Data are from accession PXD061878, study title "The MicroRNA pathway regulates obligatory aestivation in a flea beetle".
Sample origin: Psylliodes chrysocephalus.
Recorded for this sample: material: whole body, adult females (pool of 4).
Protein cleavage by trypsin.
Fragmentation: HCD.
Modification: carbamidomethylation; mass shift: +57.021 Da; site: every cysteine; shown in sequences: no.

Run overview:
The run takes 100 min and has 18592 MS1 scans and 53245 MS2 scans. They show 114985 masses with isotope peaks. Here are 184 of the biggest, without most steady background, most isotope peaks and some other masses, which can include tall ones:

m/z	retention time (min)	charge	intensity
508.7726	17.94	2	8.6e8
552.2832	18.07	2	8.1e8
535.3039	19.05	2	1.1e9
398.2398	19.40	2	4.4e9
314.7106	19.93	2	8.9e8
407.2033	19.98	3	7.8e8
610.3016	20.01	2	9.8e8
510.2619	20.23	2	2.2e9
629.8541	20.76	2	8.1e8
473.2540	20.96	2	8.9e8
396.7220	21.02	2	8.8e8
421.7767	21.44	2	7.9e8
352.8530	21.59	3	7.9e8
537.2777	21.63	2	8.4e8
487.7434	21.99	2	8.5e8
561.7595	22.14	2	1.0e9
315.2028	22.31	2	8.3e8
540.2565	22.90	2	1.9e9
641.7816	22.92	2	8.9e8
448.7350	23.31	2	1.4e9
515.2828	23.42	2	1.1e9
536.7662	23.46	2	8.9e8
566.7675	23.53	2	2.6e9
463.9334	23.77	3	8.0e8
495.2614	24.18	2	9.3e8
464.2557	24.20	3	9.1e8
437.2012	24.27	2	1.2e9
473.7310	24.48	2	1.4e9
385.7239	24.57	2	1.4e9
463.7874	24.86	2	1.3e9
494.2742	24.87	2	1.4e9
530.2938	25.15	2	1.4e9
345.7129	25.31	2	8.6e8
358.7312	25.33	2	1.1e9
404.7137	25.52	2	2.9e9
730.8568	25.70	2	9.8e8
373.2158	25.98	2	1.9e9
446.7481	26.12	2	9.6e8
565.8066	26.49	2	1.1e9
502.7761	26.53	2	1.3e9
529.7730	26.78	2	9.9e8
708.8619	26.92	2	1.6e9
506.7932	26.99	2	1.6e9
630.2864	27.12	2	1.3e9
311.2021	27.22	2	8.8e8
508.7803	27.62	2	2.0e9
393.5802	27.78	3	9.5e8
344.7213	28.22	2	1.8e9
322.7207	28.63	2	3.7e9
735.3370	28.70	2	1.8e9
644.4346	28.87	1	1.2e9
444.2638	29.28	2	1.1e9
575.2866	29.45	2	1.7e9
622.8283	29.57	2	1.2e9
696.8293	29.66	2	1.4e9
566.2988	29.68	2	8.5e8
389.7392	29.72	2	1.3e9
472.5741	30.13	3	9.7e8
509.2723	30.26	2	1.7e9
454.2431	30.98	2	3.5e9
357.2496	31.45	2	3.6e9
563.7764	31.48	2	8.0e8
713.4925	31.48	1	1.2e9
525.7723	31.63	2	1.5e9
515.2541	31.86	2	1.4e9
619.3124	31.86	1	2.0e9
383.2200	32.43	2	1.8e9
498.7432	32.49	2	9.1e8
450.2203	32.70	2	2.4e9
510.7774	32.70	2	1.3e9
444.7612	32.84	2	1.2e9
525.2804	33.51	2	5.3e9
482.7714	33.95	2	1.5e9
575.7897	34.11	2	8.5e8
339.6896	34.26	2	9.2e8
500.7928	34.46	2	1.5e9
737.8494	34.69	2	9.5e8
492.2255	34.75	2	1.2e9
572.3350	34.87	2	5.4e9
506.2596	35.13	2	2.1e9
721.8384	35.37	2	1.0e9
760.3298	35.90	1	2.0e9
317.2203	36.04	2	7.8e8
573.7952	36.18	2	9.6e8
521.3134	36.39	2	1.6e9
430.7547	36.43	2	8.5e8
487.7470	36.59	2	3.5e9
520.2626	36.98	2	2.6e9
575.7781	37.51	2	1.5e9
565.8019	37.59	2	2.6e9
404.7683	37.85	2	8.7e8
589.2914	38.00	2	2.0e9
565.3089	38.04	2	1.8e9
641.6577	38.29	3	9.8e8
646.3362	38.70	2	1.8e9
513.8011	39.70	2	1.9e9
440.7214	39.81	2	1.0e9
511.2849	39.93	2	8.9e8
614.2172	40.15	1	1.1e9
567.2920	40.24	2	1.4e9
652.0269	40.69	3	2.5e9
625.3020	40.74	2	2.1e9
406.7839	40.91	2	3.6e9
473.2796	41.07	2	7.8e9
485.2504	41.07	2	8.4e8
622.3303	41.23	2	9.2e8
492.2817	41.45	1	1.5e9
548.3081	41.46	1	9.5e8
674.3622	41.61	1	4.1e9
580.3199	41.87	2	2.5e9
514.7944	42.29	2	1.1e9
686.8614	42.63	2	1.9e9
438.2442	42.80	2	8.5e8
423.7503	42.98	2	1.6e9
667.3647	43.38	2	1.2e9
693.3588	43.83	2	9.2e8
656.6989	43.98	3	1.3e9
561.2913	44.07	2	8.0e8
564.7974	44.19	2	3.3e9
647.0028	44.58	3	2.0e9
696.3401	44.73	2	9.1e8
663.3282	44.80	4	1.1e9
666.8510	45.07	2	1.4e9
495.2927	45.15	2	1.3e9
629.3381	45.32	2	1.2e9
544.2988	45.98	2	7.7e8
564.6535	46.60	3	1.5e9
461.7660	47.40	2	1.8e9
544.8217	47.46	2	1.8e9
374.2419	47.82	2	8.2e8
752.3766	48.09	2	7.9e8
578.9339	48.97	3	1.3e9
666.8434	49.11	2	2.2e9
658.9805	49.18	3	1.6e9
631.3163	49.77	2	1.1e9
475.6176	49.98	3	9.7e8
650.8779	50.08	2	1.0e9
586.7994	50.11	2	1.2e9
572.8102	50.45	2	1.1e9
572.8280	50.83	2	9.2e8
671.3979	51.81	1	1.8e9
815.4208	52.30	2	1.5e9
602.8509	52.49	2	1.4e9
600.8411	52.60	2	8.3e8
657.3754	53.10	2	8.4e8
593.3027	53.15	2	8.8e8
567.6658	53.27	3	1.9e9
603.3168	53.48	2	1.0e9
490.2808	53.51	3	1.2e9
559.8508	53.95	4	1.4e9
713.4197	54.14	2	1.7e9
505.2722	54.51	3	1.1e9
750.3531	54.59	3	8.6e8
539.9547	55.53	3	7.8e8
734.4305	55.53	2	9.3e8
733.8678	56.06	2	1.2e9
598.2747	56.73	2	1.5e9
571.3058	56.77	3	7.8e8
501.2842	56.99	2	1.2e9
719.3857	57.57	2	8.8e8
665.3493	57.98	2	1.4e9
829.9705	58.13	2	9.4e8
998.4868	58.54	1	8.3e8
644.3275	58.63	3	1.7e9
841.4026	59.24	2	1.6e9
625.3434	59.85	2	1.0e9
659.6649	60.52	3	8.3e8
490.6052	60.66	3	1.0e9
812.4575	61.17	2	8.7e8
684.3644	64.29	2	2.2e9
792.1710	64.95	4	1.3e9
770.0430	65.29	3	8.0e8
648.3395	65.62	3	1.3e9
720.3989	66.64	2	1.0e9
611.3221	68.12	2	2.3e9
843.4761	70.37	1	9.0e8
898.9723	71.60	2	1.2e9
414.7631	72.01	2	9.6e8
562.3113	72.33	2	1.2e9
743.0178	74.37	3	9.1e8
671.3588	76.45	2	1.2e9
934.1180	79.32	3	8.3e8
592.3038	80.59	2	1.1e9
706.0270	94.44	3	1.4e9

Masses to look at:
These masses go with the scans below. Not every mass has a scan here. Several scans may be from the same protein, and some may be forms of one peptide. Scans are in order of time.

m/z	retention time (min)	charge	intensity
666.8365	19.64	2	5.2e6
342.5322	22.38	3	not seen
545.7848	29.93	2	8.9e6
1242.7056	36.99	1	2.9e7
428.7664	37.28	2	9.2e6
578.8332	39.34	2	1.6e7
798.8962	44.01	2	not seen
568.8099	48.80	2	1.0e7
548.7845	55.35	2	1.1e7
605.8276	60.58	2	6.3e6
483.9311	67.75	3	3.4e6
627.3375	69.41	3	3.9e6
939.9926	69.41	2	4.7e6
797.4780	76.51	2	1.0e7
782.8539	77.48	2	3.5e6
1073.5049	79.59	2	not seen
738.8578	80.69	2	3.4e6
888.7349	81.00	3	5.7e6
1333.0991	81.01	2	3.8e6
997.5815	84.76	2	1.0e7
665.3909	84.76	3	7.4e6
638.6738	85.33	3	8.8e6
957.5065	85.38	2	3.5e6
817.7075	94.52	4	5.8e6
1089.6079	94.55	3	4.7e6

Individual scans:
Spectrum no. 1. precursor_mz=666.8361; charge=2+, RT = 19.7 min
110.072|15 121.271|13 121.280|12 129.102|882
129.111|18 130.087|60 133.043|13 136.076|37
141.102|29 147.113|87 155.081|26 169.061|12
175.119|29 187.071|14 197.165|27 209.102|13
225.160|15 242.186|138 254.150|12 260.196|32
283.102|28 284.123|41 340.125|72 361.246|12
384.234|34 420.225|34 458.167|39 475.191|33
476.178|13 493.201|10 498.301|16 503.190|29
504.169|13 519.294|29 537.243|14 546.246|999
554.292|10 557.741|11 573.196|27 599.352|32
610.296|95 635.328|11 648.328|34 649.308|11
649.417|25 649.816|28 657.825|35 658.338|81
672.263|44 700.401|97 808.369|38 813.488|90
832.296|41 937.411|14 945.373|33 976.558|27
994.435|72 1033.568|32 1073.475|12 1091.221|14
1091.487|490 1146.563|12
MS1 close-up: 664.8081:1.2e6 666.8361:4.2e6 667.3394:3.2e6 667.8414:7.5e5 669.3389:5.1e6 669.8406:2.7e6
Assignments: 147.113 -> y1 | 260.196 -> y2 | 420.225 -> y3 | 519.294 -> y4 | 808.369 -> y6 | 937.411 -> y7 | 994.435 -> y8 | 1091.487 -> y9 | 546.246 -> y9++ | 610.296 -> y10++ | 242.186 -> b2 | 1073.475 -> b9 | 537.243 -> b9++ | 129.102 -> y1-H2O | 130.087 -> y1-NH3 | 225.160 -> b2-NH3 | 254.150 -> b5-H2O++ | 657.825 -> parent-H2O++ | 155.081 -> internal PG | 169.061 -> internal GE-H2O | 187.071 -> internal GE | 284.123 -> internal PGE | 573.196 -> internal PGECE | 672.263 -> internal PGECEV | 133.043 -> Imm-C(cam)
Ranked matches:
1. LKPGECEVCIK - 99%
From: Mesencephalic astrocyte-derived neurotrophic factor homolog (PSYICH_LOCUS8308, A0A9P0CVZ7)

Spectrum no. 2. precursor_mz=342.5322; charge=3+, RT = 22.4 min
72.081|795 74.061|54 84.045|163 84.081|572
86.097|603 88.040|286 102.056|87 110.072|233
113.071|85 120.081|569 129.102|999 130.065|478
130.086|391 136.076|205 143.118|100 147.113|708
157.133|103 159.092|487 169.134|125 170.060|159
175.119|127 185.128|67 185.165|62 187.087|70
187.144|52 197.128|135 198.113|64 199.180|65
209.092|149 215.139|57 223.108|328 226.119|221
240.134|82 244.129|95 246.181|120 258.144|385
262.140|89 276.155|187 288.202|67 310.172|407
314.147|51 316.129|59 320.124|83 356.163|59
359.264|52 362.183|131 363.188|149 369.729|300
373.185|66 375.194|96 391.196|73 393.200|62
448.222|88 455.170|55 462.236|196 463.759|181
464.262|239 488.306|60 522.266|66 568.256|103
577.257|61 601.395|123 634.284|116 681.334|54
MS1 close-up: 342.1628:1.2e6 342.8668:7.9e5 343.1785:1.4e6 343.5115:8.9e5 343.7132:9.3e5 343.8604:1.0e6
Assignments: 147.113 -> y1 | 74.061 -> y1++ | 246.181 -> y2 | 359.264 -> y3 | 601.395 -> y5 | 369.729 -> y6++ | 463.759 -> y8++ | 130.086 -> y1-NH3 | 129.102 -> a2 | 455.170 -> internal GMHE | 72.081 -> Imm-V | 84.045 -> Imm-E-H2O | 84.081 -> Imm-K-NH3 | 86.097 -> Imm-L/I | 102.056 -> Imm-E | 110.072 -> Imm-H
Ranked matches:
1. VGMHEIIVK - 99%
From: Calponin-homology (CH) domain-containing protein (PSYICH_LOCUS5388, A0A9P0GB89)
Apparently also in the isolation window: DKFGDWEK [z=3] - 244.129 -> b2 | 276.155 -> y2 | 391.196 -> b3 | 448.222 -> b4 | 462.236 -> y3 | 634.284 -> y5

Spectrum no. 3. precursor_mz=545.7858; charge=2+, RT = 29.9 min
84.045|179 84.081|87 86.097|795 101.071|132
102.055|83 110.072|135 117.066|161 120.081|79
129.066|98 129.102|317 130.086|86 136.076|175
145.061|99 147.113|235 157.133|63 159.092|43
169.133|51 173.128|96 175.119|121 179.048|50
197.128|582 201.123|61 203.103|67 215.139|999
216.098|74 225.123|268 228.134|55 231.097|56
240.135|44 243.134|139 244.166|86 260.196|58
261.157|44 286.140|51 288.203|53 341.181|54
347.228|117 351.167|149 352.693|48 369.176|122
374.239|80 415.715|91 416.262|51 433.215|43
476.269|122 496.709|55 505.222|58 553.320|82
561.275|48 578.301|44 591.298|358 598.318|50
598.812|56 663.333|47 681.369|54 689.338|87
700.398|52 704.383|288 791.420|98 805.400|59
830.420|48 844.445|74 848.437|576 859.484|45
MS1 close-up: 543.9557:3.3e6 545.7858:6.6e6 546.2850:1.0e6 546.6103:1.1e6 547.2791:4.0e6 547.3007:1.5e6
Assignments: 147.113 -> y1 | 260.196 -> y2 | 347.228 -> y3 | 476.269 -> y4 | 591.298 -> y5 | 704.383 -> y6 | 352.693 -> y6++ | 791.420 -> y7 | 848.437 -> y8 | 243.134 -> b2 | 129.102 -> y1-H2O | 130.086 -> y1-NH3 | 830.420 -> y8-H2O | 415.715 -> y8-H2O++ | 225.123 -> b2-H2O | 369.176 -> b4-H2O | 102.055 -> a1 | 215.139 -> a2 | 117.066 -> internal GS-CO | 145.061 -> internal GS | 173.128 -> internal SL-CO | 201.123 -> internal SL | 84.045 -> Imm-E-H2O | 84.081 -> Imm-K-NH3 | 86.097 -> Imm-L/I
Ranked matches:
1. EIGSLDESIK - 99%
From: Prefoldin subunit 1 (PSYICH_LOCUS8897, A0A9P0GGB2)

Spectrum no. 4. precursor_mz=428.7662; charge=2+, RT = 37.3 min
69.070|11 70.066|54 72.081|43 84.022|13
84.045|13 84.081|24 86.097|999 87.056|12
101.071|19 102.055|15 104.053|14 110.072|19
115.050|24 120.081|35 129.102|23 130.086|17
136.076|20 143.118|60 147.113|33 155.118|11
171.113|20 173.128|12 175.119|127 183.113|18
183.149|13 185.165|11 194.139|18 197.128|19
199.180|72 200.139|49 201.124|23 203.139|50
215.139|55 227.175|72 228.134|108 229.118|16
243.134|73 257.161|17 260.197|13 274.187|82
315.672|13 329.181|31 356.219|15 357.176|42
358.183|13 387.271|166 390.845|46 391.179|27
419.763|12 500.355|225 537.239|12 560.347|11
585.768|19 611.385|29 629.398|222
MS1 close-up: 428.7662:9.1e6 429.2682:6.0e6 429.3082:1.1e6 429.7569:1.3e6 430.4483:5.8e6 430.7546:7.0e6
Assignments: 175.119 -> y1 | 274.187 -> y2 | 387.271 -> y3 | 500.355 -> y4 | 629.398 -> y5 | 115.050 -> b2 | 228.134 -> b3 | 357.176 -> b4 | 257.161 -> y2-NH3 | 611.385 -> y5-H2O | 87.056 -> a2 | 200.139 -> a3 | 329.181 -> a4 | 419.763 -> parent-H2O++ | 143.118 -> internal GI-CO | 171.113 -> internal GI | 199.180 -> internal IL-CO | 215.139 -> internal IE-CO | 227.175 -> internal IL | 243.134 -> internal IE | 356.219 -> internal IEI | 72.081 -> Imm-V | 84.045 -> Imm-E-H2O | 86.097 -> Imm-L/I | 102.055 -> Imm-E
Ranked matches:
1. GGIEILVR - 95%
From: Coatomer subunit gamma (PSYICH_LOCUS15667, A0A9P0DBH8)

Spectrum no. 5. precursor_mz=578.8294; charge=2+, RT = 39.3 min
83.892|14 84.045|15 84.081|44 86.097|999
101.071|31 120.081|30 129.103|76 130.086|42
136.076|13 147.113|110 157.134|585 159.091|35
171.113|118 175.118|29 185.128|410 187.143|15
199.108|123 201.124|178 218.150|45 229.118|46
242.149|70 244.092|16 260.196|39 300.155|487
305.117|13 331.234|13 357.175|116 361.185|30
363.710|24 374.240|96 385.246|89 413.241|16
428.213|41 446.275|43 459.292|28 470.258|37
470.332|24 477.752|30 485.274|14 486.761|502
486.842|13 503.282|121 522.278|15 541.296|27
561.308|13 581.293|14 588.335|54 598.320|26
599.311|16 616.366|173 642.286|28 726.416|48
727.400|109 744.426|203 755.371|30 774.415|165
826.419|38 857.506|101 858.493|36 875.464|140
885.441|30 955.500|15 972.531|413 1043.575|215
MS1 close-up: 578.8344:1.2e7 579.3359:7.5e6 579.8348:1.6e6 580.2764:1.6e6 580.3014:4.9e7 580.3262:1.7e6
Assignments: 147.113 -> y1 | 260.196 -> y2 | 374.240 -> y3 | 503.282 -> y4 | 616.366 -> y5 | 744.426 -> y6 | 857.506 -> y7 | 972.531 -> y8 | 1043.575 -> y9 | 185.128 -> b2 | 300.155 -> b3 | 413.241 -> b4 | 541.296 -> b5 | 129.103 -> y1-H2O | 130.086 -> y1-NH3 | 485.274 -> y4-H2O | 726.416 -> y6-H2O | 727.400 -> y6-NH3 | 363.710 -> y6-H2O++ | 955.500 -> y8-NH3 | 157.134 -> a2 | 385.246 -> a4 | 201.124 -> internal DI-CO | 229.118 -> internal DI | 242.149 -> internal IQ | 244.092 -> internal EN | 357.175 -> internal DIQ | 428.213 -> internal ADIQ | 470.258 -> internal DIQI | 84.045 -> Imm-E-H2O | 84.081 -> Imm-K-NH3 | 86.097 -> Imm-L/I | 101.071 -> Imm-Q
Ranked matches:
1. IADIQIENLK - 90%
From: Prefoldin subunit 1 (PSYICH_LOCUS8897, A0A9P0GGB2)
Apparently also in the isolation window: LAPTWEQLAK [z=2] - 218.150 -> y2 | 331.234 -> y3 | 459.292 -> y4 | 588.335 -> y5 | 774.415 -> y6 | 875.464 -> y7

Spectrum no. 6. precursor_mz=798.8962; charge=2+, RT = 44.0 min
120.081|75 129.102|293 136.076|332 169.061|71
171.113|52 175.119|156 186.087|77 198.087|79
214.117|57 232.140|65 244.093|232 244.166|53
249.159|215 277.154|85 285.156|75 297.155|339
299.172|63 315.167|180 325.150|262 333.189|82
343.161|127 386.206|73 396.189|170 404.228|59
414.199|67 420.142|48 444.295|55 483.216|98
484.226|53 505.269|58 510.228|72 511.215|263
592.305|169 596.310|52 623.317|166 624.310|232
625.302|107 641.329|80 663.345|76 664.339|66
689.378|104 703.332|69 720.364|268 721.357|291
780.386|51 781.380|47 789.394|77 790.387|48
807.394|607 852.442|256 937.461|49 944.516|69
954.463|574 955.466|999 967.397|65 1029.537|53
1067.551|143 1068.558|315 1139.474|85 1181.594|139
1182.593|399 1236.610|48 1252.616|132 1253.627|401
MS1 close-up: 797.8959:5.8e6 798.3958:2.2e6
Assignments: no assignments
Ranked matches: no reliable match
Some peaks fit a peptide that may have been co-isolated: EGGVANLFSGASTATGR [z=2] - 175.119 -> y1 | 232.140 -> y2 | 244.093 -> b3 | 333.189 -> y3 | 343.161 -> b4 | 404.228 -> y4 | 414.199 -> b5 | 505.269 -> y5 | 592.305 -> y6 | 641.329 -> b7 | 663.345 -> y7 | 720.364 -> y8 | 807.394 -> y9 | 954.463 -> y10 | 1067.551 -> y11 | 1181.594 -> y12

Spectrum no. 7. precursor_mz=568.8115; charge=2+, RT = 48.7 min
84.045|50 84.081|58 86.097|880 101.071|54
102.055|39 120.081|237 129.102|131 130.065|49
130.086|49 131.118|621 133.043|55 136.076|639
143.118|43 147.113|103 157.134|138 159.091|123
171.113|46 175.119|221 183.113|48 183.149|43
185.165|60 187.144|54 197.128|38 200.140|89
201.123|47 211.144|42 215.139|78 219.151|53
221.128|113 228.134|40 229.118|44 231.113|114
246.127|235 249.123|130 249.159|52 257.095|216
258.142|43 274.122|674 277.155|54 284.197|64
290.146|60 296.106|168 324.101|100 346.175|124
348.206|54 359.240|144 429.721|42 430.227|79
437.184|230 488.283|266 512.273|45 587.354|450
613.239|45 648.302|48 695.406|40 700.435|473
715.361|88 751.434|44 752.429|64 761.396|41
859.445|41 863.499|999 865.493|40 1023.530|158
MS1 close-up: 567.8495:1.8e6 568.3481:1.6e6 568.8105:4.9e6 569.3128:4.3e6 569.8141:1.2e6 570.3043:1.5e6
Assignments: 175.119 -> y1 | 359.240 -> y3 | 488.283 -> y4 | 587.354 -> y5 | 700.435 -> y6 | 863.499 -> y7 | 1023.530 -> y8 | 512.273 -> y8++ | 274.122 -> b2 | 437.184 -> b3 | 246.127 -> a2 | 201.123 -> internal VE-CO | 229.118 -> internal VE | 249.159 -> internal YL-CO | 277.155 -> internal YL | 296.106 -> internal CY-CO | 324.101 -> internal CY | 84.045 -> Imm-E-H2O | 86.097 -> Imm-L/I | 102.055 -> Imm-E | 133.043 -> Imm-C(cam) | 136.076 -> Imm-Y
Ranked matches:
1. LCYLVEALR - 99%
From: Calponin-homology (CH) domain-containing protein (PSYICH_LOCUS5388, A0A9P0GB89)

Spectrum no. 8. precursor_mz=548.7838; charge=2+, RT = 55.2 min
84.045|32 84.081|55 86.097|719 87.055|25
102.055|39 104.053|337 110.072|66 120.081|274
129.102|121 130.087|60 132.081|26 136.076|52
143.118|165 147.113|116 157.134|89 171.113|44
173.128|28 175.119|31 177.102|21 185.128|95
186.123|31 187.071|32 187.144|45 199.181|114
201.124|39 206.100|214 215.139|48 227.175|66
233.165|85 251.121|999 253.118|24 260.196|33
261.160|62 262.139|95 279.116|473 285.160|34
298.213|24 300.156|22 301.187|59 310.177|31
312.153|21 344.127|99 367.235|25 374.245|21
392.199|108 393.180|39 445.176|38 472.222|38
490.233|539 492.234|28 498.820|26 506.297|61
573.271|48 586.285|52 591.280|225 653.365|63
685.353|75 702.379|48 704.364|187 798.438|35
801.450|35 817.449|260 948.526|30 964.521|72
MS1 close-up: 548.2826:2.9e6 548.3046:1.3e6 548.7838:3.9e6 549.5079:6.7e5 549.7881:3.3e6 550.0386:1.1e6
Assignments: 147.113 -> y1 | 262.139 -> y2 | 393.180 -> y3 | 490.233 -> y4 | 591.280 -> y5 | 704.364 -> y6 | 817.449 -> y7 | 964.521 -> y8 | 279.116 -> b2 | 392.199 -> b3 | 129.102 -> y1-H2O | 130.087 -> y1-NH3 | 472.222 -> y4-H2O | 573.271 -> y5-H2O | 251.121 -> a2 | 187.144 -> internal LT-CO | 199.181 -> internal LL-CO | 215.139 -> internal LT | 227.175 -> internal LL | 233.165 -> internal FL-CO | 261.160 -> internal FL | 344.127 -> internal PMD | 374.245 -> internal FLL | 445.176 -> internal TPMD | 84.081 -> Imm-K-NH3 | 86.097 -> Imm-L/I | 104.053 -> Imm-M | 120.081 -> Imm-F
Ranked matches:
1. MFLLTPMDK as its M+1 isotope - 99%
From: Prefoldin subunit 1 (PSYICH_LOCUS8897, A0A9P0GGB2)

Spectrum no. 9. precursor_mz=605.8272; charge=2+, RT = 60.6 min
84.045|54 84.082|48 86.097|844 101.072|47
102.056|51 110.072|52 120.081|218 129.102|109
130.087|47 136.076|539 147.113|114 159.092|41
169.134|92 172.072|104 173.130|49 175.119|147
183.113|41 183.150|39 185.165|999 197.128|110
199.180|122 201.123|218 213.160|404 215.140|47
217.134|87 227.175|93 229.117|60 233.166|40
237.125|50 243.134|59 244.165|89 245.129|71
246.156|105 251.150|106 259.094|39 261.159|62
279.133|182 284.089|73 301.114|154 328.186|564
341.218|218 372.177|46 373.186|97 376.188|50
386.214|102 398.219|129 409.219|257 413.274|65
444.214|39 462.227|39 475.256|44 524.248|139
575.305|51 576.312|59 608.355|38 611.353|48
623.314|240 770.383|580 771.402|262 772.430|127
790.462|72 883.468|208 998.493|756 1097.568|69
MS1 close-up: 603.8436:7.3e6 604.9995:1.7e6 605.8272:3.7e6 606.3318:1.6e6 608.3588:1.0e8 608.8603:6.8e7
Assignments: 175.119 -> y1 | 246.156 -> y2 | 409.219 -> y3 | 524.248 -> y4 | 623.314 -> y5 | 770.383 -> y6 | 883.468 -> y7 | 998.493 -> y8 | 1097.568 -> y9 | 213.160 -> b2 | 328.186 -> b3 | 185.165 -> a2 | 201.123 -> internal DI-CO | 229.117 -> internal DI | 233.166 -> internal IF-CO | 261.159 -> internal IF | 376.188 -> internal DIF | 475.256 -> internal VDIF | 86.097 -> Imm-L/I | 120.081 -> Imm-F | 136.076 -> Imm-Y
Ranked matches:
1. LVDIFVDYAR - 99%
From: Beta-glucosidase (PSYICH_LOCUS7477, A0A9P0CQF7)

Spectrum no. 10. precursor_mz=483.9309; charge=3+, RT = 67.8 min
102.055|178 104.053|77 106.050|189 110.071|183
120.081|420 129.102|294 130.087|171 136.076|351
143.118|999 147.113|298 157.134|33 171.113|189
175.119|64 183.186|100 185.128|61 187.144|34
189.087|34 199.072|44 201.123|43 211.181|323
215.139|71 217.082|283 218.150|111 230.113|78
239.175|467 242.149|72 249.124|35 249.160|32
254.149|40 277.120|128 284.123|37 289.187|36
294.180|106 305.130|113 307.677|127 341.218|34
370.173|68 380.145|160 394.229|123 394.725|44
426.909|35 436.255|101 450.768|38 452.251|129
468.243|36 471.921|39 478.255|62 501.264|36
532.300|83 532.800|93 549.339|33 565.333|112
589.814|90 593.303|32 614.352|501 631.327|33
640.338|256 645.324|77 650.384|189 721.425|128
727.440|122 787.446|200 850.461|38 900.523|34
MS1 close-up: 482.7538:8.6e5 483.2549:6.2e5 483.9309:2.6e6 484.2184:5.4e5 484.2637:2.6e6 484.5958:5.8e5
Assignments: 147.113 -> y1 | 218.150 -> y2 | 289.187 -> y3 | 436.255 -> y4 | 549.339 -> y5 | 650.384 -> y6 | 787.446 -> y7 | 394.229 -> y7++ | 900.523 -> y8 | 450.768 -> y8++ | 532.300 -> y9++ | 589.814 -> y10++ | 640.338 -> y11++ | 171.113 -> b2 | 129.102 -> y1-H2O | 130.087 -> y1-NH3 | 201.123 -> y2-NH3 | 631.327 -> y11-H2O++ | 254.149 -> b3-H2O | 645.324 -> b6-H2O | 143.118 -> a2 | 478.255 -> parent-NH3+++ | 187.144 -> internal LT-CO | 189.087 -> internal TD-CO | 199.072 -> internal TD-H2O | 215.139 -> internal LT | 217.082 -> internal TD | 380.145 -> internal TDY | 110.071 -> Imm-H | 120.081 -> Imm-F | 136.076 -> Imm-Y | 532.800 -> y9++ 13C
Ranked matches:
1. GLTDYLHTIFAAK - 99%
From: SUN domain-containing protein (PSYICH_LOCUS7895, A0A9P0CPR2)

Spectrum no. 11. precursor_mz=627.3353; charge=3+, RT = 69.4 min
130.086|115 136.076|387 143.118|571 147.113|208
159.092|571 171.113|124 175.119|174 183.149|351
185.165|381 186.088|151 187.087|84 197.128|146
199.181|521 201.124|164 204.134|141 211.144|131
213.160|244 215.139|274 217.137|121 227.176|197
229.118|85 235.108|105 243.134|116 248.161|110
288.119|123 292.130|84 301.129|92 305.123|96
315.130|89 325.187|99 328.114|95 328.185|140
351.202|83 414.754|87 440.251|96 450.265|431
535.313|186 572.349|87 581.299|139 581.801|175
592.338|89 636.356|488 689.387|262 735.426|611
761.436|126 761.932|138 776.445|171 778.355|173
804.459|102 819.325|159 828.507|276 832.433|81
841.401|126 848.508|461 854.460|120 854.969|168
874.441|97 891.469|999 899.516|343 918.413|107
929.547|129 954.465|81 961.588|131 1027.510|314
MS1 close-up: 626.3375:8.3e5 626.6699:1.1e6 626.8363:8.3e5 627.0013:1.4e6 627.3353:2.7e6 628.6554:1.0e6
Assignments: 147.113 -> y1 | 248.161 -> y2 | 535.313 -> y5 | 636.356 -> y6 | 735.426 -> y7 | 848.508 -> y8 | 961.588 -> y9 | 243.134 -> b2 | 918.413 -> b9 | 130.086 -> y1-NH3 | 215.139 -> a2 | 288.119 -> internal TAD | 328.185 -> internal DVI
Ranked matches:
1. ELSSTADDVIIVTSSLTK as its M+1 isotope - 99%
From: Coatomer subunit gamma (PSYICH_LOCUS15667, A0A9P0DBH8)

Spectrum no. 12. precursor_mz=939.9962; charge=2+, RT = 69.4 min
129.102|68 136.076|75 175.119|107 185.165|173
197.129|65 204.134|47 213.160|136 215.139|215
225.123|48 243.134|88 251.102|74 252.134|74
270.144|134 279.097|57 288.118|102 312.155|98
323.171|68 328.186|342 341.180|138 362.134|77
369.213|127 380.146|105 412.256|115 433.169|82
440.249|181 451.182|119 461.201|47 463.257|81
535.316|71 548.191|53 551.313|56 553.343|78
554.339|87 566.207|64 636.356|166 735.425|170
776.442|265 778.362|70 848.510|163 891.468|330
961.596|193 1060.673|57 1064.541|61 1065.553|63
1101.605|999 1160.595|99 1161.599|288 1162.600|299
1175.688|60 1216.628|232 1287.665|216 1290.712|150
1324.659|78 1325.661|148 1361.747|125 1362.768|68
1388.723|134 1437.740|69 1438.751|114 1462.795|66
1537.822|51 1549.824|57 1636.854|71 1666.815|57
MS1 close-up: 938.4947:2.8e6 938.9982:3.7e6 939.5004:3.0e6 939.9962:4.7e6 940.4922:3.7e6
Assignments: 535.316 -> y5 | 636.356 -> y6 | 735.425 -> y7 | 848.510 -> y8 | 961.596 -> y9 | 1060.673 -> y10 | 1175.688 -> y11 | 1290.712 -> y12 | 1361.747 -> y13 | 1462.795 -> y14 | 1549.824 -> y15 | 1636.854 -> y16 | 243.134 -> b2 | 129.102 -> y1-H2O | 225.123 -> b2-H2O | 312.155 -> b3-H2O | 215.139 -> a2 | 288.118 -> internal TAD | 328.186 -> internal DVI
Ranked matches:
1. ELSSTADDVIIVTSSLTK - 99%
From: Coatomer subunit gamma (PSYICH_LOCUS15667, A0A9P0DBH8)

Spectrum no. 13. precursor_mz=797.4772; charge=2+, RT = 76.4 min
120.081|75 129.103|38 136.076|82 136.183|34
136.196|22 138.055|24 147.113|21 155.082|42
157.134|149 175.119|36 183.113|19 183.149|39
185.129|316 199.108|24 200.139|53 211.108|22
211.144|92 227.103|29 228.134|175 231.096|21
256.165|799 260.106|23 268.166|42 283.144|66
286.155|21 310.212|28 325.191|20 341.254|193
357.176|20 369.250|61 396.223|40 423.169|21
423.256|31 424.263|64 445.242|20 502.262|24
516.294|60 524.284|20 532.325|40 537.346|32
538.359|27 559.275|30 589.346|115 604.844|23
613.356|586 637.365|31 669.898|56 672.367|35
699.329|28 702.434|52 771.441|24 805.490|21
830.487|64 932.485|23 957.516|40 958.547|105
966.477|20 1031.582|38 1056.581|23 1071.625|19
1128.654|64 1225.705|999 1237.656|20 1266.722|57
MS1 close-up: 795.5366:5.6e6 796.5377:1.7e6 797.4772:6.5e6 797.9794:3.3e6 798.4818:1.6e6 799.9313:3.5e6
Assignments: 175.119 -> y1 | 532.325 -> y4 | 589.346 -> y5 | 702.434 -> y6 | 830.487 -> y7 | 958.547 -> y8 | 1071.625 -> y9 | 1128.654 -> y10 | 1225.705 -> y11 | 613.356 -> y11++ | 669.898 -> y12++ | 185.129 -> b2 | 256.165 -> b3 | 369.250 -> b4 | 604.844 -> y11-NH3++ | 157.134 -> a2 | 341.254 -> a4 | 155.082 -> internal PG | 183.149 -> internal IP-CO | 211.144 -> internal IP | 268.166 -> internal IPG | 396.223 -> internal PGIQ | 524.284 -> internal PGIQQ | 637.365 -> internal PGIQQL | 120.081 -> Imm-F
Ranked matches:
1. LAAIPGIQQLGPLFR - 99%
From: Coatomer subunit gamma (PSYICH_LOCUS15667, A0A9P0DBH8)

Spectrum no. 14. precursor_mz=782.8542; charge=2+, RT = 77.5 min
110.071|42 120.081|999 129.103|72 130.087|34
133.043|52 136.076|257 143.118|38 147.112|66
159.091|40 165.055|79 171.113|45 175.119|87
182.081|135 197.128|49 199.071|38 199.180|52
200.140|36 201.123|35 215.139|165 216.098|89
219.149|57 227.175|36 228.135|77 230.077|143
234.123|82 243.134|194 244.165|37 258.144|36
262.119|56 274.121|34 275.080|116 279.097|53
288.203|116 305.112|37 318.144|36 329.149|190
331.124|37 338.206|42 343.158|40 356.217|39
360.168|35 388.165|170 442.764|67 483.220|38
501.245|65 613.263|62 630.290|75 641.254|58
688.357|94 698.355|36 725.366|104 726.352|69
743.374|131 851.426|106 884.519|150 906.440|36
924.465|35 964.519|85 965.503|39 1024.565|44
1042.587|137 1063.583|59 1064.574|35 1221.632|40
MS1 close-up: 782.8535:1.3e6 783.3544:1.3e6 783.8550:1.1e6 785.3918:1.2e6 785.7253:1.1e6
Assignments: 182.081 -> y1 | 329.149 -> y2 | 243.134 -> b2 | 356.217 -> b3 | 630.290 -> b5 | 743.374 -> b6 | 906.440 -> b7 | 641.254 -> y5-H2O | 338.206 -> b3-H2O | 613.263 -> b5-NH3 | 725.366 -> b6-H2O | 726.352 -> b6-NH3 | 215.139 -> a2 | 199.180 -> internal LI-CO | 200.140 -> internal NI-CO | 216.098 -> internal TN | 227.175 -> internal LI | 228.135 -> internal NI | 234.123 -> internal NF-CO | 262.119 -> internal NF | 274.121 -> internal IC | 275.080 -> internal CN | 279.097 -> internal YD | 331.124 -> internal DTN | 388.165 -> internal ICN | 501.245 -> internal LICN | 120.081 -> Imm-F | 133.043 -> Imm-C(cam) | 136.076 -> Imm-Y
Ranked matches:
1. ELICNIYDTNFY - 98%
From: Beta-glucosidase (PSYICH_LOCUS7477, A0A9P0CQF7)

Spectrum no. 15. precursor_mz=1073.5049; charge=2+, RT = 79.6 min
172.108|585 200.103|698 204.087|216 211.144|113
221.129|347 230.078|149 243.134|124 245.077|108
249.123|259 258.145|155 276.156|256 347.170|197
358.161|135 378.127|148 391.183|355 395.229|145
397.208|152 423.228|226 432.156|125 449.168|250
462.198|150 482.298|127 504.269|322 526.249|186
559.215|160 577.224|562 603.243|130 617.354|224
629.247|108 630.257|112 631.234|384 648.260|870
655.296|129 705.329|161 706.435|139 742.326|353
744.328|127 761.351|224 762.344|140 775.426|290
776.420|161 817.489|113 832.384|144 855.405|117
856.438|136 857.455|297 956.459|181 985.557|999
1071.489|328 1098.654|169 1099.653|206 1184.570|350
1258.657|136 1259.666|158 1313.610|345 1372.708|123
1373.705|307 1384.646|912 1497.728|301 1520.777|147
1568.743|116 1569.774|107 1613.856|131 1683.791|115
Assignments: 276.156 -> y2 | 391.183 -> y3 | 504.269 -> y4 | 617.354 -> y5 | 775.426 -> y7 | 985.557 -> y9 | 1098.654 -> y10 | 1258.657 -> y11 | 1373.705 -> y12 | 1520.777 -> y13 | 249.123 -> b2 | 258.145 -> y2-H2O | 832.384 -> y14-NH3++ | 221.129 -> a2 | 358.161 -> internal IDE | 482.298 -> internal PISAI | 1099.653 -> y10 13C | 1259.666 -> y11 13C
Ranked matches:
1. TFTDCFN(deam)CLPISAIIDEK as its M+1 isotope - 80%
2. TFTDCFNCLPISAIIDEK as its M+2 isotope - 5%
The extra dalton could be deamidation or an isotope peak.
From: Serine/threonine-protein phosphatase (PSYICH_LOCUS13092, A0A9P0D7Y9)

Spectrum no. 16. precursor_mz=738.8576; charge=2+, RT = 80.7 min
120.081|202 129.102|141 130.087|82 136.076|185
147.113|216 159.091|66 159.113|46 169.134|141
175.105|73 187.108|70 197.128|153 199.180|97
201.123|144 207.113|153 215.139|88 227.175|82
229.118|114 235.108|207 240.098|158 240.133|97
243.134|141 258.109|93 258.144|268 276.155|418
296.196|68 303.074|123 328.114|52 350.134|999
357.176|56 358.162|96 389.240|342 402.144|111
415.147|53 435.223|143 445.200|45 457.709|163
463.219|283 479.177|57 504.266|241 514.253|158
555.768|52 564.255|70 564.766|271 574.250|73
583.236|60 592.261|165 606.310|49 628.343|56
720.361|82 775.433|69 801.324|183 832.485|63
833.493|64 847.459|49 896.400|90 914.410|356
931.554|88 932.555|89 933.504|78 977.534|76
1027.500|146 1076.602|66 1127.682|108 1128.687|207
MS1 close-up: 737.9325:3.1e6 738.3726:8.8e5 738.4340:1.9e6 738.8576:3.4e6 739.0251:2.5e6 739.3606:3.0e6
Assignments: 175.105 -> y2 | 415.147 -> b4 | 801.324 -> b8 | 914.410 -> b9 | 1027.500 -> b10 | 583.236 -> b6-H2O | 896.400 -> b9-H2O
Ranked matches:
1. SPDDSVAELITSSVG - 90%
From: Coatomer subunit gamma (PSYICH_LOCUS15667, A0A9P0DBH8)

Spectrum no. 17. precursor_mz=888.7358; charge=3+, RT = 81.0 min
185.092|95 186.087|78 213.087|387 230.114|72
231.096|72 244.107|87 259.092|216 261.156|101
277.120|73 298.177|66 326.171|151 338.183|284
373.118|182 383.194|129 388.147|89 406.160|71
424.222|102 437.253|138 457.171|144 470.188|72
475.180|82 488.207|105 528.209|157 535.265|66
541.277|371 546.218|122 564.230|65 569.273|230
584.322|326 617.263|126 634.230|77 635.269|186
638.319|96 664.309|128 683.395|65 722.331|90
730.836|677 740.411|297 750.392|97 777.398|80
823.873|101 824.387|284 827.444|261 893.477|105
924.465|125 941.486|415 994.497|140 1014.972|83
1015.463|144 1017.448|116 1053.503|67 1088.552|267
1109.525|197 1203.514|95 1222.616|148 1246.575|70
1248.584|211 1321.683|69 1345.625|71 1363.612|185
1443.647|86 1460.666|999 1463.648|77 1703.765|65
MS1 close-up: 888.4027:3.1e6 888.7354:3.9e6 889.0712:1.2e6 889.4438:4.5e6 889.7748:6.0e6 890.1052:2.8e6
Assignments: 535.265 -> y4 | 664.309 -> y5 | 777.398 -> y6 | 924.465 -> y7 | 1053.503 -> y8 | 1363.612 -> y10 | 1460.666 -> y11 | 730.836 -> y11++ | 1203.514 -> b11 | 1345.625 -> y10-H2O | 1443.647 -> y11-NH3 | 722.331 -> y11-NH3++ | 388.147 -> internal GNDT
Ranked matches:
1. LLEEEDSGNDTPYFEFIESCLR as its M+1 isotope - 90%
From: Coatomer subunit gamma (PSYICH_LOCUS15667, A0A9P0DBH8)

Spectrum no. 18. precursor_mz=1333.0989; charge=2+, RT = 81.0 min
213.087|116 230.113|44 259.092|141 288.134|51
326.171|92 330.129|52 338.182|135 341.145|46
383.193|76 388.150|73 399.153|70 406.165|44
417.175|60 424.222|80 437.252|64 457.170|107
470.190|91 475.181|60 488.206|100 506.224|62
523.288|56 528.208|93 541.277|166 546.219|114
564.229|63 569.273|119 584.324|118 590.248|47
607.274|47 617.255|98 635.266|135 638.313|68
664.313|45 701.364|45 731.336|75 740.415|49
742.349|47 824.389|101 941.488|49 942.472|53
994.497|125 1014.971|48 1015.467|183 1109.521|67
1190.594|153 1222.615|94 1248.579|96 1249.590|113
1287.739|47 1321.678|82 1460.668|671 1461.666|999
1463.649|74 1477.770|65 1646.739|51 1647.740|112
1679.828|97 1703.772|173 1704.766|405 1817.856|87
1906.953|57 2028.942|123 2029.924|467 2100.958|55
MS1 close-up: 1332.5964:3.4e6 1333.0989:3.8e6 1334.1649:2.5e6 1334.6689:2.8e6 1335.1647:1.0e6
Assignments: 664.313 -> y5 | 1460.668 -> y11 | 1461.666 -> y11 13C
Ranked matches:
1. LLEEEDSGNDTPYFEFIESCLR as its M+2 isotope - 60%
From: Coatomer subunit gamma (PSYICH_LOCUS15667, A0A9P0DBH8), if the peptide is right

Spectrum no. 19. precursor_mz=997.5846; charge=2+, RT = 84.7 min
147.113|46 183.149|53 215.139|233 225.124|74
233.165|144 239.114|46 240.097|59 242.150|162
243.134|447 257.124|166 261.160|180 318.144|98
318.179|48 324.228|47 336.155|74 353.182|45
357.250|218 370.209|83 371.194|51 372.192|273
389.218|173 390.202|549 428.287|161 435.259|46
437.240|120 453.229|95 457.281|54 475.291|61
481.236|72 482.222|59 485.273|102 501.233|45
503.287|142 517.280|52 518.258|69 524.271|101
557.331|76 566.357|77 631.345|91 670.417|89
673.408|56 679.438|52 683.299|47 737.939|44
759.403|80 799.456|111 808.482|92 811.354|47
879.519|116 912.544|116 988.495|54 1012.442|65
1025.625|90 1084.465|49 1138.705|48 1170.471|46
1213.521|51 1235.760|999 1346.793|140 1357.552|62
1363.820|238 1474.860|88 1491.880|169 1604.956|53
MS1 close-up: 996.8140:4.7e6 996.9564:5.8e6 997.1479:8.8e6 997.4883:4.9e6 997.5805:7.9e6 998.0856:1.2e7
Assignments: 147.113 -> y1 | 357.250 -> y3 | 428.287 -> y4 | 557.331 -> y5 | 670.417 -> y6 | 799.456 -> y7 | 912.544 -> y8 | 1025.625 -> y9 | 1138.705 -> y10 | 1235.760 -> y11 | 1363.820 -> y12 | 1491.880 -> y13 | 1604.956 -> y14 | 243.134 -> b2 | 390.202 -> b3 | 503.287 -> b4 | 631.345 -> b5 | 759.403 -> b6 | 1346.793 -> y12-NH3 | 673.408 -> y12-H2O++ | 1474.860 -> y13-NH3 | 225.124 -> b2-H2O | 372.192 -> b3-H2O | 485.273 -> b4-H2O | 215.139 -> a2 | 475.291 -> a4 | 233.165 -> internal IF-CO | 242.150 -> internal LQ | 257.124 -> internal QQ | 261.160 -> internal IF | 324.228 -> internal PIL | 370.209 -> internal LQQ | 389.218 -> internal FLQ | 517.280 -> internal FLQQ | 566.357 -> internal PILLE | 679.438 -> internal PILLEL
Ranked matches:
1. EIFLQQPILLELEAPLK - 99%
From: Serine/threonine-protein phosphatase (PSYICH_LOCUS13092, A0A9P0D7Y9)

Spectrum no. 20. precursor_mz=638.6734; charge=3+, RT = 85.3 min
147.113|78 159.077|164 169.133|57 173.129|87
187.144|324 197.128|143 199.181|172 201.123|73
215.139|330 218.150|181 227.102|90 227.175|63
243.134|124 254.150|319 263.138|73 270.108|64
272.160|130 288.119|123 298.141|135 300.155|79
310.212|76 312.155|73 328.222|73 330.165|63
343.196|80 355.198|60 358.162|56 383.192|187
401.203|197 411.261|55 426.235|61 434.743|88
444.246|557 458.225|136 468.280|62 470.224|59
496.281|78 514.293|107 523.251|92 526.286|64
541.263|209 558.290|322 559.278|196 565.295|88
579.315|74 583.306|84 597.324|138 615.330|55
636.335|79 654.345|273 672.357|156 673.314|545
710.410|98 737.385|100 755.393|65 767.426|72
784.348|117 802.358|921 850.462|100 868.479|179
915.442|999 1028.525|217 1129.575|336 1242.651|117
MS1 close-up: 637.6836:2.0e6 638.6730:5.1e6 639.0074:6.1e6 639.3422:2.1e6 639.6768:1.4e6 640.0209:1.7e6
Assignments: 147.113 -> y1 | 218.150 -> y2 | 444.246 -> y4 | 558.290 -> y5 | 673.314 -> y6 | 802.358 -> y7 | 915.442 -> y8 | 1028.525 -> y9 | 1129.575 -> y10 | 565.295 -> y10++ | 1242.651 -> y11 | 159.077 -> b2 | 272.160 -> b3 | 343.196 -> b4 | 458.225 -> b5 | 559.278 -> b6 | 672.357 -> b7 | 201.123 -> y2-NH3 | 330.165 -> y3-NH3 | 426.235 -> y4-H2O | 784.348 -> y7-H2O | 254.150 -> b3-H2O | 541.263 -> b6-H2O | 654.345 -> b7-H2O | 767.426 -> b8-H2O | 868.479 -> b9-H2O | 187.144 -> internal TI-CO | 197.128 -> internal TI-H2O | 199.181 -> internal II-CO | 215.139 -> internal TI | 227.102 -> internal PE | 227.175 -> internal II | 243.134 -> internal IE | 270.108 -> internal ADT-H2O | 288.119 -> internal ADT | 298.141 -> internal PEA | 300.155 -> internal IAD | 310.212 -> internal TII-H2O | 328.222 -> internal TII | 358.162 -> internal IED | 401.203 -> internal IADT
Ranked matches:
1. ASIADTIITIIEDNPEAK - 99%
From: Coatomer subunit gamma (PSYICH_LOCUS15667, A0A9P0DBH8)

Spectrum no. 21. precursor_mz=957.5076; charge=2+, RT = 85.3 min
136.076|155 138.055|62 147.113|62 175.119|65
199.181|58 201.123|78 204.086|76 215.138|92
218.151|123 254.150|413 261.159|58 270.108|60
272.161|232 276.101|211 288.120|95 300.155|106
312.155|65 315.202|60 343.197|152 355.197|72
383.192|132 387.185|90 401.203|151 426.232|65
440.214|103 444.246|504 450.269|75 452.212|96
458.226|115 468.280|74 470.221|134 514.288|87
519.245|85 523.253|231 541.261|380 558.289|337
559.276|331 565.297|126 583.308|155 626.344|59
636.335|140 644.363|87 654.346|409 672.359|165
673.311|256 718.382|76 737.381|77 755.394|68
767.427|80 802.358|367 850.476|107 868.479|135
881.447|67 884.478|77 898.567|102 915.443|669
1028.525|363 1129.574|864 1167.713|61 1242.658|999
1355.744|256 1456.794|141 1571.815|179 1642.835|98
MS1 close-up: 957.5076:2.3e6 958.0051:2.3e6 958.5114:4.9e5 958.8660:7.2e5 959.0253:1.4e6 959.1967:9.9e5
The same neutral mass as scan 20, in a different charge state and at about the same time. Recurring here: that scan's y5, y6, y7, y8, y9, y10, y10++ and y11.
Assignments: 147.113 -> y1 | 218.151 -> y2 | 444.246 -> y4 | 558.289 -> y5 | 673.311 -> y6 | 802.358 -> y7 | 915.443 -> y8 | 1028.525 -> y9 | 1129.574 -> y10 | 565.297 -> y10++ | 1242.658 -> y11 | 1355.744 -> y12 | 1456.794 -> y13 | 1571.815 -> y14 | 272.161 -> b3 | 343.197 -> b4 | 458.226 -> b5 | 559.276 -> b6 | 672.359 -> b7 | 201.123 -> y2-NH3 | 426.232 -> y4-H2O | 254.150 -> b3-H2O | 440.214 -> b5-H2O | 541.261 -> b6-H2O | 654.346 -> b7-H2O | 767.427 -> b8-H2O | 868.479 -> b9-H2O | 315.202 -> a4 | 644.363 -> a7 | 215.138 -> internal TI | 270.108 -> internal ADT-H2O | 288.120 -> internal ADT | 300.155 -> internal IAD | 387.185 -> internal SIAD | 401.203 -> internal IADT
Ranked matches:
1. ASIADTIITIIEDNPEAK - 99%
From: Coatomer subunit gamma (PSYICH_LOCUS15667, A0A9P0DBH8)

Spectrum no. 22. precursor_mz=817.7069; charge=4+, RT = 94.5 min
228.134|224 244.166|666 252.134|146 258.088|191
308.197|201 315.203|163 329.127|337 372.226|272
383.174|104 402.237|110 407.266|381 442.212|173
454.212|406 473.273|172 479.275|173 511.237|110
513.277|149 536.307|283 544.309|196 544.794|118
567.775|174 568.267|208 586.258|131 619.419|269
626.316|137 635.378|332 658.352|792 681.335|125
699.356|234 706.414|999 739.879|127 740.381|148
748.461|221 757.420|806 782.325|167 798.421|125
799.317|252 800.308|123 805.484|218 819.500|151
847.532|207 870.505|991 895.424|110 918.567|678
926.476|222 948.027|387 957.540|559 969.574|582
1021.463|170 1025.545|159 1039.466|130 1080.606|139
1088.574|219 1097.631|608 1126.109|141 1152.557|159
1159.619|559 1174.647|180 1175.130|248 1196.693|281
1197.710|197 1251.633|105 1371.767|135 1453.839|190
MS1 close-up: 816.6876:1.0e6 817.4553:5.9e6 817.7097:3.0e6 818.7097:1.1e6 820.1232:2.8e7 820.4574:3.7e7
Assignments: 244.166 -> y2 | 315.203 -> y3 | 372.226 -> y4 | 473.273 -> y5 | 544.309 -> y6 | 658.352 -> y7 | 757.420 -> y8 | 870.505 -> y9 | 969.574 -> y10 | 1097.631 -> y11 | 1196.693 -> y12 | 1453.839 -> y15 | 948.027 -> y19++ | 1126.109 -> y23++ | 407.266 -> b4 | 619.419 -> b6 | 748.461 -> b7 | 847.532 -> b8 | 918.567 -> b9 | 1371.767 -> b14 | 228.134 -> y5-H2O++ | 1080.606 -> y11-NH3 | 252.134 -> internal PPG | 258.088 -> internal PC | 308.197 -> internal LPP | 329.127 -> internal APC | 383.174 -> internal PPGM | 442.212 -> internal PCAL | 454.212 -> internal PPGMA | 536.307 -> internal PPLVE | 635.378 -> internal PPLVEV
Ranked matches:
1. VLPPLVEVAPPGMAPCALGSLVQVLVNATGAPK as its M+2 isotope - 99%
From: Calponin-homology (CH) domain-containing protein (PSYICH_LOCUS5388, A0A9P0GB89)

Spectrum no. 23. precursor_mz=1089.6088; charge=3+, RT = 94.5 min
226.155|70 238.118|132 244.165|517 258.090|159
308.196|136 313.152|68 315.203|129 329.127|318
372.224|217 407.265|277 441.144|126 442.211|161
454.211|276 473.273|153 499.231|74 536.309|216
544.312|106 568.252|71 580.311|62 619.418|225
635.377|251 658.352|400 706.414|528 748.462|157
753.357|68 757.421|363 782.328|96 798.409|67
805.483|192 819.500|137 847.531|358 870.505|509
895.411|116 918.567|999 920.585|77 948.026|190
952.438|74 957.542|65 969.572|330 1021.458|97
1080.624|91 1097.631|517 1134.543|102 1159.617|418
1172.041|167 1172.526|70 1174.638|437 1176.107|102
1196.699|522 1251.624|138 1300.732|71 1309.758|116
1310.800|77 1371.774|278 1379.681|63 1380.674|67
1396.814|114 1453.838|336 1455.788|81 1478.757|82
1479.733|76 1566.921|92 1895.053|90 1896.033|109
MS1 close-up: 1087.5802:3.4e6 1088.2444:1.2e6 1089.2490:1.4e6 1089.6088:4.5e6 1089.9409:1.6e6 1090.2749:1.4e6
Assignments: 244.165 -> y2 | 315.203 -> y3 | 372.224 -> y4 | 473.273 -> y5 | 544.312 -> y6 | 658.352 -> y7 | 757.421 -> y8 | 870.505 -> y9 | 969.572 -> y10 | 1097.631 -> y11 | 1196.699 -> y12 | 1396.814 -> y14 | 1453.838 -> y15 | 1566.921 -> y16 | 1895.053 -> y19 | 948.026 -> y19++ | 1174.638 -> y24++ | 407.265 -> b4 | 619.418 -> b6 | 748.462 -> b7 | 847.531 -> b8 | 918.567 -> b9 | 1300.732 -> b13 | 1371.774 -> b14 | 226.155 -> y2-H2O | 258.090 -> internal PC | 308.196 -> internal LPP | 329.127 -> internal APC | 442.211 -> internal PCAL | 454.211 -> internal PPGMA | 499.231 -> internal PCALG | 536.309 -> internal PPLVE | 635.377 -> internal PPLVEV
Ranked matches:
1. VLPPLVEVAPPGMAPCALGSLVQVLVNATGAPK as its M+1 isotope - 99%
From: Calponin-homology (CH) domain-containing protein (PSYICH_LOCUS5388, A0A9P0GB89)

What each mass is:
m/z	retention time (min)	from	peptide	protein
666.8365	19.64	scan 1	LKPGECEVCIK	Mesencephalic astrocyte-derived neurotrophic factor homolog (A0A9P0CVZ7)
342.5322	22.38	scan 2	VGMHEIIVK	Calponin-homology (CH) domain-containing protein (A0A9P0GB89)
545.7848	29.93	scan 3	EIGSLDESIK	Prefoldin subunit 1 (A0A9P0GGB2)
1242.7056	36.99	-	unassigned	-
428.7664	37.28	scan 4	GGIEILVR	Coatomer subunit gamma (A0A9P0DBH8)
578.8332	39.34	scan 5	IADIQIENLK	Prefoldin subunit 1 (A0A9P0GGB2)
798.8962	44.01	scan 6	unassigned	-
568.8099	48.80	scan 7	LCYLVEALR	Calponin-homology (CH) domain-containing protein (A0A9P0GB89)
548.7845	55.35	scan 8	MFLLTPMDK as its M+1 isotope	Prefoldin subunit 1 (A0A9P0GGB2)
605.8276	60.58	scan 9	LVDIFVDYAR	Beta-glucosidase (A0A9P0CQF7)
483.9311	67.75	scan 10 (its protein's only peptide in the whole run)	GLTDYLHTIFAAK	SUN domain-containing protein (A0A9P0CPR2) (rests on one peptide)
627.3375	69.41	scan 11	ELSSTADDVIIVTSSLTK as its M+1 isotope	Coatomer subunit gamma (A0A9P0DBH8)
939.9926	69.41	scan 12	ELSSTADDVIIVTSSLTK	Coatomer subunit gamma (A0A9P0DBH8)
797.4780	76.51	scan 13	LAAIPGIQQLGPLFR	Coatomer subunit gamma (A0A9P0DBH8)
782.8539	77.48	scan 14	ELICNIYDTNFY	Beta-glucosidase (A0A9P0CQF7)
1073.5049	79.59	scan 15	TFTDCFN(deam)CLPISAIIDEK as its M+1 isotope (uncertain)	Serine/threonine-protein phosphatase (A0A9P0D7Y9)
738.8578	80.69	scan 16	SPDDSVAELITSSVG	Coatomer subunit gamma (A0A9P0DBH8)
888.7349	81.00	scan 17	LLEEEDSGNDTPYFEFIESCLR as its M+1 isotope	Coatomer subunit gamma (A0A9P0DBH8)
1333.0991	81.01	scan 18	LLEEEDSGNDTPYFEFIESCLR as its M+2 isotope (uncertain)	Coatomer subunit gamma (A0A9P0DBH8), if the peptide is right
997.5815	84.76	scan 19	EIFLQQPILLELEAPLK	Serine/threonine-protein phosphatase (A0A9P0D7Y9)
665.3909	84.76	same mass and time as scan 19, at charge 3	EIFLQQPILLELEAPLK	Serine/threonine-protein phosphatase (A0A9P0D7Y9)
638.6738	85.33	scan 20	ASIADTIITIIEDNPEAK	Coatomer subunit gamma (A0A9P0DBH8)
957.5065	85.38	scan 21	ASIADTIITIIEDNPEAK	Coatomer subunit gamma (A0A9P0DBH8)
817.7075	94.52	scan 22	VLPPLVEVAPPGMAPCALGSLVQVLVNATGAPK as its M+2 isotope	Calponin-homology (CH) domain-containing protein (A0A9P0GB89)
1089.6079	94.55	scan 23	VLPPLVEVAPPGMAPCALGSLVQVLVNATGAPK as its M+1 isotope	Calponin-homology (CH) domain-containing protein (A0A9P0GB89)

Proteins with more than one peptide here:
- Scans 2, 7, 22 and 23: 3 peptides of Calponin-homology (CH) domain-containing protein (PSYICH_LOCUS5388, A0A9P0GB89). These scans cover residues 67-75, 418-426 and 440-472 of its 946 residues.
- Scans 3, 5 and 8: 3 peptides of Prefoldin subunit 1 (PSYICH_LOCUS8897, A0A9P0GGB2). These scans cover residues 28-37, 49-58 and 66-74 of its 121 residues.
- Scans 4, 11, 12, 13, 16, 17, 20 and 21: 6 peptides of Coatomer subunit gamma (PSYICH_LOCUS15667, A0A9P0DBH8). These scans cover residues 94-111, 239-260, 415-432, 621-635, 841-848 and 865-879 of its 879 residues. Scan 18 may belong here too.
- Scans 9 and 14: 2 peptides of Beta-glucosidase (PSYICH_LOCUS7477, A0A9P0CQF7). These scans cover residues 161-170 and 485-496 of its 496 residues.
- Scans 15 and 19: 2 peptides of Serine/threonine-protein phosphatase (PSYICH_LOCUS13092, A0A9P0D7Y9). These scans cover residues 43-59 and 150-167 of its 327 residues.